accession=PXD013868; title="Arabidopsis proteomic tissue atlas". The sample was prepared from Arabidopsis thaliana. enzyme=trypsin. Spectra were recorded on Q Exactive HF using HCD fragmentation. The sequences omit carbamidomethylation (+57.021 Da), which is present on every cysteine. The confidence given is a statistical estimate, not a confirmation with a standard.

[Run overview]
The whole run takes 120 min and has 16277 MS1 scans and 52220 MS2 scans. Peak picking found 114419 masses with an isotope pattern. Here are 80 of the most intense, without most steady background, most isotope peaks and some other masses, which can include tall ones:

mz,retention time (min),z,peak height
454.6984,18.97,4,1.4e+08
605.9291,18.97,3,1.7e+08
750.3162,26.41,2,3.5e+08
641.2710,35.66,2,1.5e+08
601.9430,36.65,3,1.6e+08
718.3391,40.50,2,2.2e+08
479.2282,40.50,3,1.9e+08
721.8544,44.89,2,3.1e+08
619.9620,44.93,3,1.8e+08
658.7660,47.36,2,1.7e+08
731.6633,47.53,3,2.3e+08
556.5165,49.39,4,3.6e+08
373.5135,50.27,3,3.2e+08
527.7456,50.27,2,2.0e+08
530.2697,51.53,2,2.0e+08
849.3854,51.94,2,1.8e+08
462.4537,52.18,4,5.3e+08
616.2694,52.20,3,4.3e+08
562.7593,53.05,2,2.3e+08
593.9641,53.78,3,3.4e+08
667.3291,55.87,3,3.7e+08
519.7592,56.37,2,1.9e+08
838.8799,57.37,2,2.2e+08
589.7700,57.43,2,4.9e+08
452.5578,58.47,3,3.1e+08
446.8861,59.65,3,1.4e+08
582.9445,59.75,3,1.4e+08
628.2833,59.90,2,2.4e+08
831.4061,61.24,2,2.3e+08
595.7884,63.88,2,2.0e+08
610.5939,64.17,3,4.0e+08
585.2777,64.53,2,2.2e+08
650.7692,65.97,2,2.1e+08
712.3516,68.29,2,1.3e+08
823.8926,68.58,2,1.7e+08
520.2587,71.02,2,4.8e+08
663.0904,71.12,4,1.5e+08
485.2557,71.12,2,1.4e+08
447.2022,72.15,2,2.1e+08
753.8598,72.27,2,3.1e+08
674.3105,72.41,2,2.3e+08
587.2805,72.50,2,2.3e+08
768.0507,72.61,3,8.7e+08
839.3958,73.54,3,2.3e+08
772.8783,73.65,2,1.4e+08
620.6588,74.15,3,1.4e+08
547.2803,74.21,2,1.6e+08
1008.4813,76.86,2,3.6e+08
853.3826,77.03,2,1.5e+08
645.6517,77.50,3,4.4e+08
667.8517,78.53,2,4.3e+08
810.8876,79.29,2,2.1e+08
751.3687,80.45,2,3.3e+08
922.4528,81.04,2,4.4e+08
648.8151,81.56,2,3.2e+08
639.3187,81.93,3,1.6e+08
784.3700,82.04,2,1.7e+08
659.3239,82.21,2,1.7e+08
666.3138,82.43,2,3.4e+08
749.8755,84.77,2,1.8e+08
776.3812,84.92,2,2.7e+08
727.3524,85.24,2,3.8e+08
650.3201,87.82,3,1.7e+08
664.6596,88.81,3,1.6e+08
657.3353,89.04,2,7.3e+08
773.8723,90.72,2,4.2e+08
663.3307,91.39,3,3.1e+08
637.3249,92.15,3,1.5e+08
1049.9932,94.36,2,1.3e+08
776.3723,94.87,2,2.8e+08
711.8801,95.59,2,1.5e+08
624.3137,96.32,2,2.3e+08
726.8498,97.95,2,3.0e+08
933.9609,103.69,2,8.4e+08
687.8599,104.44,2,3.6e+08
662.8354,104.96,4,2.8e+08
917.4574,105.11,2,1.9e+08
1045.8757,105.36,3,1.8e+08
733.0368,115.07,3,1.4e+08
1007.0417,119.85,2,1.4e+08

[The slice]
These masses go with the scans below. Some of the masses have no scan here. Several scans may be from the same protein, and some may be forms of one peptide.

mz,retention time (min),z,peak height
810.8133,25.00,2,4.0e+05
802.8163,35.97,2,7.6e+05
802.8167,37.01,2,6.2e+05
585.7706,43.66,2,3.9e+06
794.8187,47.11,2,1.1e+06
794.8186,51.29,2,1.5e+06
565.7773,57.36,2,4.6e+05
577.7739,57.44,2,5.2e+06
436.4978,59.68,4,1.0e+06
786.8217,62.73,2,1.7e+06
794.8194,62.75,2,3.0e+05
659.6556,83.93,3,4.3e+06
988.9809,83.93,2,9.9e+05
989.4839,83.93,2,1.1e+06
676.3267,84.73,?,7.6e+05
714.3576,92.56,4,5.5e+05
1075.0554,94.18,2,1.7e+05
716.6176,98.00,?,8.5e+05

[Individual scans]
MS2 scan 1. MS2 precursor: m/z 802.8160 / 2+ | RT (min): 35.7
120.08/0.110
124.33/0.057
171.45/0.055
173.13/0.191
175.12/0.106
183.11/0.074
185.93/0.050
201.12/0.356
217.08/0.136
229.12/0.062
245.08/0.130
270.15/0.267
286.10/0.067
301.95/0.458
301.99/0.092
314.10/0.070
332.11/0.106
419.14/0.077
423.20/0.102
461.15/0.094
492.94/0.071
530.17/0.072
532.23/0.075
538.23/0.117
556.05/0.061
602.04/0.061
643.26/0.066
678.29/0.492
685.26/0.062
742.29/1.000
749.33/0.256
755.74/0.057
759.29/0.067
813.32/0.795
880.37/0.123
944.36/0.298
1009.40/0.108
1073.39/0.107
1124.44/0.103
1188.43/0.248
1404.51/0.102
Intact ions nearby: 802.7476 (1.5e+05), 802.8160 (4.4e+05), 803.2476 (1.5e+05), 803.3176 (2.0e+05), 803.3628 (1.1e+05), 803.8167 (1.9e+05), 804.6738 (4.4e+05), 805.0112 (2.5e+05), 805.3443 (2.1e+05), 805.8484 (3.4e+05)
Possible identities:
#1 ISSEDEMAGM[Oxidation]DM[Oxidation]TR: 99%
Source protein: Ammonium transporter 1 member 1 (AMT1-1, P54144)
Marked peaks: y6 742.29; y7 813.32; y6-CH4SO 678.29; b2 201.12; y8 944.36; b3-H2O 270.15; y7-CH4SO 749.33; y10 1188.43; a2 173.13; int(SE) 217.08; int(ED) 245.08; y8-CH4SO 880.37; y4 538.23; y9-CH4SO 1009.40; int(SED) 332.11; y1 175.12; y10-CH4SO 1124.44; y12 1404.51; y3 423.20; int(SEDE) 461.15; int(SSED) 419.14; b5 532.23; b2-H2O 183.11; int(SED-H2O) 314.10; b6-H2O 643.26; y5 685.26

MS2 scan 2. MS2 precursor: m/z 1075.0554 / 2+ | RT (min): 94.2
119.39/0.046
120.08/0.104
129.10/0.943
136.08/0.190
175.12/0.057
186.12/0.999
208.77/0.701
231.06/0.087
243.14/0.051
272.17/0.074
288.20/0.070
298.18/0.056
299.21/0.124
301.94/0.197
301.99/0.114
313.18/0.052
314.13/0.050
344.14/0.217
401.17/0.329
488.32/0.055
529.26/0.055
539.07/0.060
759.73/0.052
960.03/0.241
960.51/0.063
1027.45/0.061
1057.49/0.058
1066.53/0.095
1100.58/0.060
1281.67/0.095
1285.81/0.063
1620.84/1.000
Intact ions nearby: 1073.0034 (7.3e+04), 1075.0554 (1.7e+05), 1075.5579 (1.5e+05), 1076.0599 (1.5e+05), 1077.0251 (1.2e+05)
Possible identities:
#1 DDLGKPELESSVYEVSLLR: 90%
Source protein: Aldehyde dehydrogenase family 3 member H1 (ALDH3H1, Q70DU8)
Marked peaks: y14 1620.84; b4 401.17; y17 2+ 960.03; b3 344.14; imm. Y 136.08; int(LGK) 299.21; p-NH3 2+ 1066.53; y11 1281.67; b2 231.06; y2 288.20; y1 175.12; y4 488.32; b5 529.26

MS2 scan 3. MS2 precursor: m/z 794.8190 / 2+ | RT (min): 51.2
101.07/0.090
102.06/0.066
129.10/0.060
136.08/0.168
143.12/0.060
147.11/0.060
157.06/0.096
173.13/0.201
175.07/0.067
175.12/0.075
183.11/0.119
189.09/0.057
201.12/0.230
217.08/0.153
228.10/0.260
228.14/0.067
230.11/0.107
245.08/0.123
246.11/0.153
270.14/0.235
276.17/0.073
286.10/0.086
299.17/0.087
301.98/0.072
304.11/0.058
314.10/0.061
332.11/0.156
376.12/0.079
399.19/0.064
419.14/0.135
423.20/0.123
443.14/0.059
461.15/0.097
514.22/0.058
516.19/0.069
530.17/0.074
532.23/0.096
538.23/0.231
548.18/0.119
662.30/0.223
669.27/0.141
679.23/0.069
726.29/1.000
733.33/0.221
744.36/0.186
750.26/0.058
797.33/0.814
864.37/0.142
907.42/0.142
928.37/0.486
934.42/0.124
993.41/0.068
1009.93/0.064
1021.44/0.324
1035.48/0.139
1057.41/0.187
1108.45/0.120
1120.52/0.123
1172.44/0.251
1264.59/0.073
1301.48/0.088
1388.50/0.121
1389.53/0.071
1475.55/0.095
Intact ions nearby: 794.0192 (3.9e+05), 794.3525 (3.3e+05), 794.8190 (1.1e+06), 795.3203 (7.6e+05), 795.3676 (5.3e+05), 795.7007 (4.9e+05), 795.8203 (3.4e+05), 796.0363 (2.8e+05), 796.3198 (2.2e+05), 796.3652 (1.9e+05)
Compared with scan 1, this peptide measures about 15.99 Da lighter. Shared peaks include that scan's b2, b5, y1, y3 and y4. Moved by the same mass: scan 1's y5 to 669.27, y6 to 726.29, y7 to 797.33, y8 to 928.37, y10 to 1172.44.
Possible identities:
#1 ISSEDEMAGMDM[Oxidation]TR: 99%
Source protein: Ammonium transporter 1 member 1 (AMT1-1, P54144)
Marked peaks: y6 726.29; y7 797.33; y8 928.37; y10 1172.44; b3-H2O 270.14; y4 538.23; b2 201.12; y6-CH4SO 662.30; y7-CH4SO 733.33; a2 173.13; y9 1057.41; int(SED) 332.11; int(SE) 217.08; y8-CH4SO 864.37; y5 669.27; int(SSED) 419.14; int(ED) 245.08; y3 423.20; y10-CH4SO 1108.45; b2-H2O 183.11; int(SEDE) 461.15; int(SS-H2O) 157.06; b5 532.23; y13 1475.55; y11 1301.48; int(SSE-H2O) 286.10; int(DEM) 376.12; y1 175.12; y2 276.17; y9-CH4SO 993.41; int(SS) 175.07; imm. E 102.06; b4-H2O 399.19; int(SED-H2O) 314.10; int(SSE) 304.11; b5-H2O 514.22; int(SE-CO) 189.09
Further peaks fit a co-eluting peptide: SRLEEEYQTQVSGTDQEADAK (3+), giving y1 147.11; b6 744.36; b7 907.42; y9 934.42; y10 1021.44; b8 1035.48; y11 1120.52

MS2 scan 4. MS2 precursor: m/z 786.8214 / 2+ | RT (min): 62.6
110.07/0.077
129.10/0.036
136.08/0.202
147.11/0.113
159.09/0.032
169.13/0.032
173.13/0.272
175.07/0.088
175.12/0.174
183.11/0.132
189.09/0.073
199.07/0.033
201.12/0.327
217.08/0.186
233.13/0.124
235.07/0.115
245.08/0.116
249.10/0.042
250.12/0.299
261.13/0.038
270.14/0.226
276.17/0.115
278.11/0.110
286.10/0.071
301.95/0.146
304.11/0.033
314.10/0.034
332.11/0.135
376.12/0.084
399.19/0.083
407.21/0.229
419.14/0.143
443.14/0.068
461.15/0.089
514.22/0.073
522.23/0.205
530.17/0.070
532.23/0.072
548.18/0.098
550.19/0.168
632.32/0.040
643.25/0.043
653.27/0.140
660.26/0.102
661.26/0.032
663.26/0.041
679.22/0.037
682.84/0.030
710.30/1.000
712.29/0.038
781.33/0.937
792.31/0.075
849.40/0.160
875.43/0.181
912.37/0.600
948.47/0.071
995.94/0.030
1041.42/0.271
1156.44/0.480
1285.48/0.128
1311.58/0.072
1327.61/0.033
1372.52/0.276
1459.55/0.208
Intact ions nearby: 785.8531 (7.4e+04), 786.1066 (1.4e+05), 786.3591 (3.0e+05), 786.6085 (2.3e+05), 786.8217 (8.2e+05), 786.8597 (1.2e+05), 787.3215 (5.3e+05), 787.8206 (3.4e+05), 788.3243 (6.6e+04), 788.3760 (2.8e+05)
Compared with scan 3, the neutral mass is about 16.00 Da lighter. Recurring here: that scan's b2, y1 and y2. Moved by the same mass: that scan's y3 to 407.21, y4 to 522.23, y5 to 653.27, y6 to 710.30, y7 to 781.33.
Possible identities:
#1 ISSEDEMAGMDMTR: 99%
Source protein: Ammonium transporter 1 member 1 (AMT1-1, P54144)
Marked peaks: y6 710.30; y7 781.33; y8 912.37; y10 1156.44; b2 201.12; y12 1372.52; a2 173.13; y9 1041.42; y3 407.21; b3-H2O 270.14; y13 1459.55; y4 522.23; int(SE) 217.08; y1 175.12; int(SSED) 419.14; y5 653.27; int(SED) 332.11; b2-H2O 183.11; y11 1285.48; int(ED) 245.08; y2 276.17; int(SEDE) 461.15; int(SS) 175.07; int(DEM) 376.12; b4-H2O 399.19; b7 792.31; int(SE-CO) 189.09; b5-H2O 514.22; int(SSE-H2O) 286.10; y11 2+ 643.25; int(SED-H2O) 314.10; int(SE-H2O) 199.07; int(SSE) 304.11

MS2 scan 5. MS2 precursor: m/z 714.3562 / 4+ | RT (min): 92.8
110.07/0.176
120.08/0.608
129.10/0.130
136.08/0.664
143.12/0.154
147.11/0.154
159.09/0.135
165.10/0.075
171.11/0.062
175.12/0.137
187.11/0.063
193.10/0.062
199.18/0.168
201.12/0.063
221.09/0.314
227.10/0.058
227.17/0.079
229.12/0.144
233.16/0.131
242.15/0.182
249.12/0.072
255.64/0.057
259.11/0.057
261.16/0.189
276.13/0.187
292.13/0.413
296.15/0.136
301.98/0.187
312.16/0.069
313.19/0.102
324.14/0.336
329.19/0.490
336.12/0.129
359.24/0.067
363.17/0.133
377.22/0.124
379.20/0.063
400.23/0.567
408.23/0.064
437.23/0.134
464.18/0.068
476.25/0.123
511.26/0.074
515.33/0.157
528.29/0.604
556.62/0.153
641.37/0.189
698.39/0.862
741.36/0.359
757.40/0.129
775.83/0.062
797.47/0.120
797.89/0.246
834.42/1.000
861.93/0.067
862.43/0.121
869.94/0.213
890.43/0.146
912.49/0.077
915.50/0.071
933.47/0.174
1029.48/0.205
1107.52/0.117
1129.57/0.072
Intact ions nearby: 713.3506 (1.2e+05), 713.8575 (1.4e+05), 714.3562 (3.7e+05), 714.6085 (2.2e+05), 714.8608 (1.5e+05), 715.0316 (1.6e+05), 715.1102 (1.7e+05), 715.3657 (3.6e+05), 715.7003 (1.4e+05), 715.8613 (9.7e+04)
Possible identities:
#1 HWITFNEPHTFAIQGYDVGLQAPGR: 99%
Source protein: Beta-glucosidase 40 (BGLU40, Q9FZE0)
Marked peaks: y7 698.39; imm. Y 136.08; imm. F 120.08; y5 528.29; y4 400.23; y3 329.19; b12 2+ 741.36; b2 324.14; int(GY) 221.09; b13 2+ 797.89; b17 2+ 1029.48; y6 641.37; int(IQ) 242.15; imm. H 110.07; int(GL-CO) 143.12; b15 2+ 890.43; y1 175.12; a2 296.15; imm. W 159.09; b3 437.23; int(TFN) 363.17; int(GYD) 336.12; int(ITFN) 476.25; b14 2+ isotope 862.43; y8 797.47; b19 2+ 1107.52; int(AIQ) 313.19; y9 912.49; y3 2+ 165.10; y5-NH3 511.26; int(TF) 249.12; y3-NH3 312.16; int(QGYD) 464.18; b14 2+ 861.93; int(GY-CO) 193.10; int(GL) 171.11; int(EP) 227.10

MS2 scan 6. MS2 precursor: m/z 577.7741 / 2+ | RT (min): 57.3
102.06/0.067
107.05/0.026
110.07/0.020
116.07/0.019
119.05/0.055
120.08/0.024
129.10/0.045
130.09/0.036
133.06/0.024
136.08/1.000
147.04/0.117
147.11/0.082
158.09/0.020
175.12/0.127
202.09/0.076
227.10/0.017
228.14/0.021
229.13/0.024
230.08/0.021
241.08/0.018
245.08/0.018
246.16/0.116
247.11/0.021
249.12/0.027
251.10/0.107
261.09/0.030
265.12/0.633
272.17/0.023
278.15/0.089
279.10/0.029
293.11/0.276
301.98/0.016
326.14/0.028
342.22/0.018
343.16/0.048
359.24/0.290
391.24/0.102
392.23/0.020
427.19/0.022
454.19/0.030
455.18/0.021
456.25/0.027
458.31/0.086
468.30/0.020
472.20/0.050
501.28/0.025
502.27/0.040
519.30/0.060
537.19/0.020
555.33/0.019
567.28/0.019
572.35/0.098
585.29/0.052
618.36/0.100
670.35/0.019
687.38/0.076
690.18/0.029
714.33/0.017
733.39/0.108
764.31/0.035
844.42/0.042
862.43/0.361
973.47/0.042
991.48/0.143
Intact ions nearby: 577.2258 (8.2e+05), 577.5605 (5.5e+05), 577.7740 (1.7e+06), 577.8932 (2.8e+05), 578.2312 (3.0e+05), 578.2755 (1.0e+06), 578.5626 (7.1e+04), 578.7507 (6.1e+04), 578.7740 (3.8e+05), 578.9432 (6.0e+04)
Possible identities:
#1 YEEDVQLMK: 99%
Source protein: Beta-glucosidase 40 (BGLU40, Q9FZE0)
Marked peaks: imm. Y 136.08; a2 265.12; y7 862.43; b2 293.11; y8 991.48; y6 733.39; y3 391.24; y5 618.36; y2 278.15; y1 147.11; imm. E 102.06; y4 519.30; int(EDVQ) 472.20; int(DVQ) 343.16; y1-H2O 129.10; y7-H2O 844.42; y8-H2O 973.47; y4-NH3 502.27; y1-NH3 130.09; b6 764.31; int(DVQL) 456.25; y4-H2O 501.28; int(VQ) 228.14; b4 537.19; int(ED) 245.08

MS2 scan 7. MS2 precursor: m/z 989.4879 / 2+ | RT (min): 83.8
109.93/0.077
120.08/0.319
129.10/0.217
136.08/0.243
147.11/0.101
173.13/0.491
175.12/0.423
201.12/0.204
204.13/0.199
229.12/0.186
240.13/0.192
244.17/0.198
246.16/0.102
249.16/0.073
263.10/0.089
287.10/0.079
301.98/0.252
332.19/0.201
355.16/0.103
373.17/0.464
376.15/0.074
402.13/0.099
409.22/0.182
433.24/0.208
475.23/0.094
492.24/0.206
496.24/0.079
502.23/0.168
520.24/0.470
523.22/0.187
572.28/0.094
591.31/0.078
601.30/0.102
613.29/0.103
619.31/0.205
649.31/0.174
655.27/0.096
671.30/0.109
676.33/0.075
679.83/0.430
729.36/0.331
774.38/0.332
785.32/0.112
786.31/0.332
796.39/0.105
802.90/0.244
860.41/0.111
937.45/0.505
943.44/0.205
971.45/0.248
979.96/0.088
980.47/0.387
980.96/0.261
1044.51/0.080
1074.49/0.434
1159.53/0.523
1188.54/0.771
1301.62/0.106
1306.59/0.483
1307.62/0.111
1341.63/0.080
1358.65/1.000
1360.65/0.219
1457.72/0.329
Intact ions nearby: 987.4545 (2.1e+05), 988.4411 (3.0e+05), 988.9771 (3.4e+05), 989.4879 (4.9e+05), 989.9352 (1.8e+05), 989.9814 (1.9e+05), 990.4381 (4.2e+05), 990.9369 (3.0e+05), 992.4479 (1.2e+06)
Possible identities:
#1 GSLDFVGINHYTTYYAR picked at isotope +1: 99%
Source protein: Beta-glucosidase 40 (BGLU40, Q9FZE0)
Marked peaks: y11 1358.65; y9 1188.54; y7 937.45; int(SL-CO) 173.13; b5 520.24; b4 373.17; y8 1074.49; y11 2+ 679.83; y1 175.12; p-NH3 2+ 980.47; y6 774.38; y12 2+ 729.36; y12 1457.72; imm. F 120.08; y13 2+ 802.90; imm. Y 136.08; a5 492.24; b6 619.31; int(SL) 201.12; b3-H2O 240.13; int(LD) 229.12; y3 409.22; b5-H2O 502.23; y14 2+ 860.41; y10 1301.62; b4-H2O 355.16; y2 246.16; b6-H2O 601.30; y4 572.28; int(DF) 263.10; p-H2O 2+ 979.96; y11-NH3 1341.63; a6 591.31; b7 676.33

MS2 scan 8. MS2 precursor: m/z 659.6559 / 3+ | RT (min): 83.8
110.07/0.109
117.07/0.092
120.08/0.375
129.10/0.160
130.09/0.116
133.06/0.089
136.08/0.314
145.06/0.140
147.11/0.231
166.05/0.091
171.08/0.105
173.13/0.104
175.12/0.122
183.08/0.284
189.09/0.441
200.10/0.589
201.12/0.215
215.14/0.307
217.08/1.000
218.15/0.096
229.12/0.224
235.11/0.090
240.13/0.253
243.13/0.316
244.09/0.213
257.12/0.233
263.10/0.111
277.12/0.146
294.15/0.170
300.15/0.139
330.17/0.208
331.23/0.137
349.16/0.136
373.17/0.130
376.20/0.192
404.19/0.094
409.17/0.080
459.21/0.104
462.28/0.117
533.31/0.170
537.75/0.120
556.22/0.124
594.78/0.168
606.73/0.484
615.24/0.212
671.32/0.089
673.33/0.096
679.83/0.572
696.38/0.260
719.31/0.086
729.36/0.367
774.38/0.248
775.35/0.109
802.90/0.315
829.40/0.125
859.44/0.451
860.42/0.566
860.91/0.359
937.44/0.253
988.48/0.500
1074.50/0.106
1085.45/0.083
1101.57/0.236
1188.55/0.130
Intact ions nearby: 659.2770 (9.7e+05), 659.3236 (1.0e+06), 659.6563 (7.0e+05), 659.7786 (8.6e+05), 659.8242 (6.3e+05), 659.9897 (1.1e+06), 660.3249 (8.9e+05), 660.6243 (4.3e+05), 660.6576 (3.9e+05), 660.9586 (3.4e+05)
Possible identities:
#1 GSLDFVGINHYTTYYAR: 99%
Source protein: Beta-glucosidase 40 (BGLU40, Q9FZE0)
Marked peaks: y11 2+ 679.83; imm. F 120.08; y12 2+ 729.36; y13 2+ 802.90; imm. Y 136.08; b3-H2O 240.13; y7 937.44; y6 774.38; y9 2+ 594.78; b2 145.06; b4 373.17; y9 1188.55; y1 175.12; y8 2+ 537.75; imm. H 110.07; y8 1074.50; y5 673.33; a2 117.07; y11-NH3 2+ 671.32

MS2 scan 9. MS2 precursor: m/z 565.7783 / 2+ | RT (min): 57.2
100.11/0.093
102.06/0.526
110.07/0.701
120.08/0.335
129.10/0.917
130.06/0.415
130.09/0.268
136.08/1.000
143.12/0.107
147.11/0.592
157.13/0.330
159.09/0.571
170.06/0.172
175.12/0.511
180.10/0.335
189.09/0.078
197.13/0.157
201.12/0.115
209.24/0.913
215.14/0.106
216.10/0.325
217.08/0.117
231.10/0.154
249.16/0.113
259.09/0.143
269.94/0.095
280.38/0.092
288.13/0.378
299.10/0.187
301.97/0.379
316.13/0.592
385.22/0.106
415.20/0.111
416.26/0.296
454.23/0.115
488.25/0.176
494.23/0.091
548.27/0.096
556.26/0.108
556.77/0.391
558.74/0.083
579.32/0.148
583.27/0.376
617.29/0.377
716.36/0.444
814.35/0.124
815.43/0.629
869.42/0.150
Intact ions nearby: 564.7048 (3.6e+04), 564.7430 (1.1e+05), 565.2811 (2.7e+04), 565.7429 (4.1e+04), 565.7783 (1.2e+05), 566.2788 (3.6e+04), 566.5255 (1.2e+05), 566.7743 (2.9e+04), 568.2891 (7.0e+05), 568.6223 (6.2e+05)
Possible identities:
#1 WEVVESPER: 99%
Source protein: F-box/kelch-repeat protein At1g30090 (At1g30090, Q9C6Z0)
Marked peaks: y7 815.43; b2 316.13; imm. W 159.09; imm. E 102.06; y1 175.12; y6 716.36; p-H2O 2+ 556.77; a2 288.13; y5 617.29; y4 488.25; b3 415.20

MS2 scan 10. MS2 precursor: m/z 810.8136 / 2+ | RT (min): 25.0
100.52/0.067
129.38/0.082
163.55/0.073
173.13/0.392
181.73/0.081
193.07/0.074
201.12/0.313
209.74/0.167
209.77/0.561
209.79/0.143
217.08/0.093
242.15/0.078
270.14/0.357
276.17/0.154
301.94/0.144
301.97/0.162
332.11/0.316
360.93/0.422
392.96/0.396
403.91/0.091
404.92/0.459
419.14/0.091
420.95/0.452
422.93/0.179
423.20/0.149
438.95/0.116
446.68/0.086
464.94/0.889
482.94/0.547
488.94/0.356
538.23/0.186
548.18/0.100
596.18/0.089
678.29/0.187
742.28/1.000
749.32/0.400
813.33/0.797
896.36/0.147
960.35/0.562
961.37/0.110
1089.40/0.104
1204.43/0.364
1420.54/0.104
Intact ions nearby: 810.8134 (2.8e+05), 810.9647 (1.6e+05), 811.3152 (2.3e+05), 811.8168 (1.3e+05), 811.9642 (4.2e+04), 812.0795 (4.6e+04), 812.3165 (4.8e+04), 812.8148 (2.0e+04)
Possible identities:
#1 ISSEDEM[Oxidation]AGMDM[Dioxidation]TR: 50%
#2 ISSEDEM[Oxidation]AGM[Dioxidation]DMTR: 40%
The doubt is over which residue is modified.
Source protein: Ammonium transporter 1 member 1 (AMT1-1, P54144)
Marked peaks for the first candidate: y6 742.28; y7 813.33; y8 960.35; a2 173.13; y10 1204.43; b3-H2O 270.14; int(SED) 332.11; b2 201.12; y2 276.17; y8-CH4SO 896.36; y9 1089.40; int(SSED) 419.14

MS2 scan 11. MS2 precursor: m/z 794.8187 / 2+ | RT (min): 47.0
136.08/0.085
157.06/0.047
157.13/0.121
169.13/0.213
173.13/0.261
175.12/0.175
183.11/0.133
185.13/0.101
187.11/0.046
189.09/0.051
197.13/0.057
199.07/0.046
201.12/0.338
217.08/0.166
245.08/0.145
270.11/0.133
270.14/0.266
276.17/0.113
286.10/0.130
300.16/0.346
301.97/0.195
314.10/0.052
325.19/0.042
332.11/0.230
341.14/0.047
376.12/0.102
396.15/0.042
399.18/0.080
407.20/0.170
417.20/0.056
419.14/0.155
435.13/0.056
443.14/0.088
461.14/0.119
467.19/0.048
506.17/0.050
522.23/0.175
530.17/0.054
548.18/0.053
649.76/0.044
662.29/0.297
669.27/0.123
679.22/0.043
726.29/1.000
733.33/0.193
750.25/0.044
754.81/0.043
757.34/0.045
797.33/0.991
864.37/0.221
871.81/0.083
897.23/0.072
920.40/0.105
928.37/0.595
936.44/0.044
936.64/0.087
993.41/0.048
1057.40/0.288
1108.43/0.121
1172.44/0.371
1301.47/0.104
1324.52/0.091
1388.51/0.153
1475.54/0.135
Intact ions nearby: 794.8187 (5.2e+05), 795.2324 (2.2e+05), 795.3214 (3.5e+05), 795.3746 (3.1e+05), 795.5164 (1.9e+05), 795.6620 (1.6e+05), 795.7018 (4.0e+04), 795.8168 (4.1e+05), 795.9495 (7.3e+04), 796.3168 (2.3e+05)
The same precursor as scan 3, but 4 min earlier. A modification may sit on another residue here, which would move the fragments between the two sites. Shared peaks include that scan's y2, y5, y6, y7, y8, y9, y10 and y13.
Possible identities:
#1 ISSEDEMAGM[Oxidation]DMTR: 98%
Source protein: Ammonium transporter 1 member 1 (AMT1-1, P54144)
Marked peaks: y6 726.29; y7 797.33; y8 928.37; y10 1172.44; b2 201.12; y6-CH4SO 662.29; y9 1057.40; b3-H2O 270.14; a2 173.13; int(SED) 332.11; y8-CH4SO 864.37; y7-CH4SO 733.33; y1 175.12; y4 522.23; y3 407.20; int(SE) 217.08; int(SSED) 419.14; y12 1388.51; int(ED) 245.08; y13 1475.54; b2-H2O 183.11; y5 669.27; y2 276.17; int(DEM) 376.12; y12-CH4SO 1324.52; b4 417.20; int(SED-H2O) 314.10; int(SE-CO) 189.09; y9-CH4SO 993.41; int(SE-H2O) 199.07

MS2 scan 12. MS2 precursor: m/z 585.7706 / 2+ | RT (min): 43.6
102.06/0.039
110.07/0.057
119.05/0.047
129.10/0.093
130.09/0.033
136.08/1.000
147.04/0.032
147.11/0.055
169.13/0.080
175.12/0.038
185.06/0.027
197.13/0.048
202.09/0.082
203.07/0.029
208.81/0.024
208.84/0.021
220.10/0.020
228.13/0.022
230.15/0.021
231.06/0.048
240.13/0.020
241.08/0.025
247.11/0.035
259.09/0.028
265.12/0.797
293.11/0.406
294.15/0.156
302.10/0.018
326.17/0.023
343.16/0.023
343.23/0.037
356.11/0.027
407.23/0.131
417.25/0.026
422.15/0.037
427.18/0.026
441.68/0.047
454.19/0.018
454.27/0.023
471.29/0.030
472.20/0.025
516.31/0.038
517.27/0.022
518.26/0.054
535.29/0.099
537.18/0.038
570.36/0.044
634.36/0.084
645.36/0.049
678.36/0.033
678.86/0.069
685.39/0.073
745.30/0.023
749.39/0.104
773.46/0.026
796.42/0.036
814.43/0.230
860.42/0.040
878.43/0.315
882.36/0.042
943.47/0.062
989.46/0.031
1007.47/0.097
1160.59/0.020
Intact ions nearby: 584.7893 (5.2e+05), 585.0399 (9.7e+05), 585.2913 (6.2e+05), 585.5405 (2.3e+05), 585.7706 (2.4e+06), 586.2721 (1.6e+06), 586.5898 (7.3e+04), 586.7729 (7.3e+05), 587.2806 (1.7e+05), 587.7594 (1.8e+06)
Compared with scan 6, this peptide measures about 15.99 Da heavier. The peaks in common include that scan's b2, b4 and y1. Shifted by that mass: that scan's y2 to 294.15, y3 to 407.23, y4 to 535.29, y5 to 634.36, y6 to 749.39.
Possible identities:
#1 YEEDVQLM[Oxidation]K: 99%
Source protein: Beta-glucosidase 40 (BGLU40, Q9FZE0)
Marked peaks: imm. Y 136.08; a2 265.12; b2 293.11; y7 878.43; y7-CH4SO 814.43; y2 294.15; y3 407.23; y6 749.39; y4 535.29; y8 1007.47; y1-H2O 129.10; y5 634.36; y6-CH4SO 685.39; y8-CH4SO 943.47; y1 147.11; y4-NH3 518.26; y5-CH4SO 570.36; y7-H2O 860.42; imm. E 102.06; b4 537.18; y3-CH4SO 343.23; b3 422.15; y1-NH3 130.09; y8-H2O 989.46; y4-CH4SO 471.29; int(EE) 259.09; int(EE-H2O) 241.08; int(EDVQ) 472.20; int(DVQ) 343.16; int(VQ) 228.13; y2-CH4SO 230.15
Further peaks fit a co-eluting peptide: DDAEKADHVPVEEQKEVIER (4+), giving y1 175.12; b2 231.06; b3 302.10; y3 417.25; y4 516.31; y5 645.36; b7 745.30; y6 773.46; b8 882.36

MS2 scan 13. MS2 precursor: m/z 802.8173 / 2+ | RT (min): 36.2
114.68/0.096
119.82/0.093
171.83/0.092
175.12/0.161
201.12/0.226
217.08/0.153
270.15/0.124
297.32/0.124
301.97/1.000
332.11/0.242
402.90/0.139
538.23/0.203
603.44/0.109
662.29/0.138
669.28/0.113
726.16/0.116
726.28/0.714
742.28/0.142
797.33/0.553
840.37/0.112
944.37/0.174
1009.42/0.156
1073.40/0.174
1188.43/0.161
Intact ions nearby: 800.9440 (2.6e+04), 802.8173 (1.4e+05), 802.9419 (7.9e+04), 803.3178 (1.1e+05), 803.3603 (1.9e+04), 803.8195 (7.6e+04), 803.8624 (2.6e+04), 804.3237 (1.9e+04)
Same precursor as scan 1. A modification may sit on another residue here, which would move the fragments between the two sites. Shared peaks include scan 1's b2, y1, y4, y8 and y10.
Possible identities:
#1 ISSEDEM[Oxidation]AGMDM[Oxidation]TR: 80%
#2 ISSEDEM[Oxidation]AGM[Oxidation]DMTR: 15%
The doubt is over which residue is modified.
Source protein: Ammonium transporter 1 member 1 (AMT1-1, P54144)
Marked peaks for the first candidate: y6 726.28; y7 797.33; int(SED) 332.11; b2 201.12; y4 538.23; y8 944.37; y9 1073.40; y10 1188.43; y1 175.12; int(SE) 217.08; y6-CH4SO 662.29; b3-H2O 270.15

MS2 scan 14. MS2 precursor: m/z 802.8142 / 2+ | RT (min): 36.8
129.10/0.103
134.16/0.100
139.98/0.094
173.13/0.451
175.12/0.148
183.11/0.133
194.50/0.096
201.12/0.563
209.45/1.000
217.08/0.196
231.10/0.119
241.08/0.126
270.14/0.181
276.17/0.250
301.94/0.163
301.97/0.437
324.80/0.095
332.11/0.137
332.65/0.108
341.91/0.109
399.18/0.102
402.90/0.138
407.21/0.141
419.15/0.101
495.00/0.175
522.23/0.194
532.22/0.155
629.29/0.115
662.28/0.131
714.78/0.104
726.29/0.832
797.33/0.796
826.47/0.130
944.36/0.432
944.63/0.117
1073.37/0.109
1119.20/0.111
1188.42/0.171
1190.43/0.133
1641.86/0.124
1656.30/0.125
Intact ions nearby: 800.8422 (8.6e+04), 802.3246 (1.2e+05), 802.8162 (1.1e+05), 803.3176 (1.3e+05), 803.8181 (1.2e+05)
The same precursor as scan 1. A modification may sit on another residue here, which would move the fragments between the two sites. Shared peaks include that scan's b2, b5, y1, y8 and y10.
Possible identities:
#1 ISSEDEM[Oxidation]AGM[Oxidation]DMTR: 99%
Source protein: Ammonium transporter 1 member 1 (AMT1-1, P54144)
Marked peaks: y6 726.29; y7 797.33; b2 201.12; a2 173.13; y8 944.36; y2 276.17; int(SE) 217.08; y4 522.23; b3-H2O 270.14; y10 1188.42; b5 532.22; y1 175.12; y3 407.21; int(SED) 332.11; b2-H2O 183.11; b4-H2O 399.18

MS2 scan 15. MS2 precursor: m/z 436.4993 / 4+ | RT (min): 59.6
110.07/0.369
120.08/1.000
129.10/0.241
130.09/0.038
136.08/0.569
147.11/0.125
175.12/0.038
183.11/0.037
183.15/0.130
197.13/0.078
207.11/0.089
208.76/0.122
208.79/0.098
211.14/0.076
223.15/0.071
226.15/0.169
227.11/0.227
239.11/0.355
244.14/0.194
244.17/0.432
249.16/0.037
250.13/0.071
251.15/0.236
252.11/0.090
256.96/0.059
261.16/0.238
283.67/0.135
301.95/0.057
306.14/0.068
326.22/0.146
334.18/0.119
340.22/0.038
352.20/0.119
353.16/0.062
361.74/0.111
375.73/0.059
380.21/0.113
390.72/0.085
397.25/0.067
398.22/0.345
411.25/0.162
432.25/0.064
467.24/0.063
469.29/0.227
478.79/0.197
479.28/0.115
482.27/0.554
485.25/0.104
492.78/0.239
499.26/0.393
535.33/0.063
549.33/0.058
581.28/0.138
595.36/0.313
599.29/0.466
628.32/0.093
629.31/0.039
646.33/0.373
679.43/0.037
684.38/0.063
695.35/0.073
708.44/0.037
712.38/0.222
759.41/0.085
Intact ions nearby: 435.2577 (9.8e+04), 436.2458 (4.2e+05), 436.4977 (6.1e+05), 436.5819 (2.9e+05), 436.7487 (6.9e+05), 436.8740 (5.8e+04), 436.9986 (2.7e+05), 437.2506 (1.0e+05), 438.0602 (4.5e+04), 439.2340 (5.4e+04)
Possible identities:
#1 SRPKPLAAYLFTHNK: 99%
Source protein: Aldehyde dehydrogenase family 3 member H1 (ALDH3H1, Q70DU8)
Marked peaks: imm. F 120.08; imm. Y 136.08; y4 499.26; y5 646.33; imm. H 110.07; int(TH) 239.11; y3 398.22; y1-H2O 129.10; b9 2+ 492.78; y2 261.16; b2-NH3 227.11; b4 469.29; b2 244.14; int(PK) 226.15; b8 2+ 411.25; b5 2+ 283.67; int(PL-CO) 183.15; y1 147.11; y6 2+ 380.21; y5-H2O 628.32; int(HN) 252.11; y6 759.41; int(PL) 211.14; y4 2+ 250.13; int(AAY) 306.14; int(THN) 353.16; b7 2+ 375.73; b10 2+ 549.33; y5-NH3 629.31; b6 2+ 340.22; y1-NH3 130.09; b6 679.43
Further peaks fit a co-eluting peptide: HLFSNLITHPK (3+), giving y2 244.17; b2 251.15; y4 482.27; b4 485.25; y5 595.36; b5 599.29; y6 708.44; b6 712.38

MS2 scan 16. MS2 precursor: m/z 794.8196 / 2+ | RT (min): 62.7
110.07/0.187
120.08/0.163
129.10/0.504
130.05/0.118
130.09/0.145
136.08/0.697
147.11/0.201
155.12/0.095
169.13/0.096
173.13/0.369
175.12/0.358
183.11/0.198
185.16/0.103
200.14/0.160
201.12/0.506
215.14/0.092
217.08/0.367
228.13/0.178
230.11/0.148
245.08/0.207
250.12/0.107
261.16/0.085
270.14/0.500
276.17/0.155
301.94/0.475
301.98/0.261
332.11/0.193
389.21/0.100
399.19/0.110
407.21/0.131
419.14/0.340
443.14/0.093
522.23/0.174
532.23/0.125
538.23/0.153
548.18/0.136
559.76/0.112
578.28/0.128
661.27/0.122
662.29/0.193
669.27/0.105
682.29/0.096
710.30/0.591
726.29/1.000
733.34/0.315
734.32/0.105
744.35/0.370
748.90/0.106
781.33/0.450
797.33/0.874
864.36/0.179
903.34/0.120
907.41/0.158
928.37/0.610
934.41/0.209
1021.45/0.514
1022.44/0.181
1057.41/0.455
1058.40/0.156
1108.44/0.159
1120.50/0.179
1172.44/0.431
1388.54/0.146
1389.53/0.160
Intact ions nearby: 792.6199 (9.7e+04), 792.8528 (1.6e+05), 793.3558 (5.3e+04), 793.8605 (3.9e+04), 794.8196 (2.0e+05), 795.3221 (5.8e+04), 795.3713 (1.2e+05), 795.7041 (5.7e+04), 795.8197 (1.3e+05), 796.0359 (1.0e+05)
The same precursor as scan 3, but 11 min later. A modification may sit on another residue here, which would move the fragments between the two sites. Recurring here: that scan's y1, y2, y5, y6, y7, y8, y9 and y10.
Possible identities:
#1 ISSEDEMAGM[Oxidation]DMTR: 85%
#2 ISSEDEM[Oxidation]AGMDMTR: 5%
The doubt is over which residue is modified.
Source protein: Ammonium transporter 1 member 1 (AMT1-1, P54144)
Marked peaks for the first candidate: y6 726.29; y7 797.33; y8 928.37; b2 201.12; b3-H2O 270.14; y9 1057.41; y10 1172.44; a2 173.13; y1 175.12; int(SSED) 419.14; b2-H2O 183.11; y6-CH4SO 662.29; int(SED) 332.11; y4 522.23; y10-CH4SO 1108.44; y2 276.17; y3 407.21; b5 532.23; b6 661.27; b4-H2O 399.19; y5 669.27

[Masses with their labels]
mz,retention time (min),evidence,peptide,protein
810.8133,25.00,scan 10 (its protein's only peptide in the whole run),ISSEDEM[Oxidation]AGMDM[Dioxidation]TR (site uncertain),AMT1-1 (rests on one peptide)
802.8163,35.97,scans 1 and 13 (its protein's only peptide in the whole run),ISSEDEMAGM[Oxidation]DM[Oxidation]TR,AMT1-1 (rests on one peptide)
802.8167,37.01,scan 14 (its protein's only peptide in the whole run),ISSEDEM[Oxidation]AGM[Oxidation]DMTR,AMT1-1 (rests on one peptide)
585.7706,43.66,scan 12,YEEDVQLM[Oxidation]K,BGLU40
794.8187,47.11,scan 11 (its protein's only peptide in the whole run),ISSEDEMAGM[Oxidation]DMTR,AMT1-1 (rests on one peptide)
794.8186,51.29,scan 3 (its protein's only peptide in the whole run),ISSEDEMAGMDM[Oxidation]TR,AMT1-1 (rests on one peptide)
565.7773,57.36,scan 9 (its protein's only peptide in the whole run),WEVVESPER,At1g30090 (rests on one peptide)
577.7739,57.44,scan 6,YEEDVQLMK,BGLU40
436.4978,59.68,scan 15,SRPKPLAAYLFTHNK,ALDH3H1
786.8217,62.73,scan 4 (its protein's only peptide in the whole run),ISSEDEMAGMDMTR,AMT1-1 (rests on one peptide)
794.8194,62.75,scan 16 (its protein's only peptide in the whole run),ISSEDEMAGM[Oxidation]DMTR (site uncertain),AMT1-1 (rests on one peptide)
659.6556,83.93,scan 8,GSLDFVGINHYTTYYAR,BGLU40
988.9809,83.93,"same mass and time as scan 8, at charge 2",GSLDFVGINHYTTYYAR,BGLU40
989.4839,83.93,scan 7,GSLDFVGINHYTTYYAR picked at isotope +1,BGLU40
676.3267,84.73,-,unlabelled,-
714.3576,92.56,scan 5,HWITFNEPHTFAIQGYDVGLQAPGR,BGLU40
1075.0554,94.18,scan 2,DDLGKPELESSVYEVSLLR,ALDH3H1
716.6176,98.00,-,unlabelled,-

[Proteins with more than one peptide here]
- Scans 2 and 15: 2 peptides of Aldehyde dehydrogenase family 3 member H1 (ALDH3H1, Q70DU8). These scans cover residues 58-76 and 370-384 of its 484 residues.
- Scans 5, 6, 7, 8 and 12: 3 peptides of Beta-glucosidase 40 (BGLU40, Q9FZE0). These scans cover residues 92-100, 192-216 and 331-347 of its 510 residues.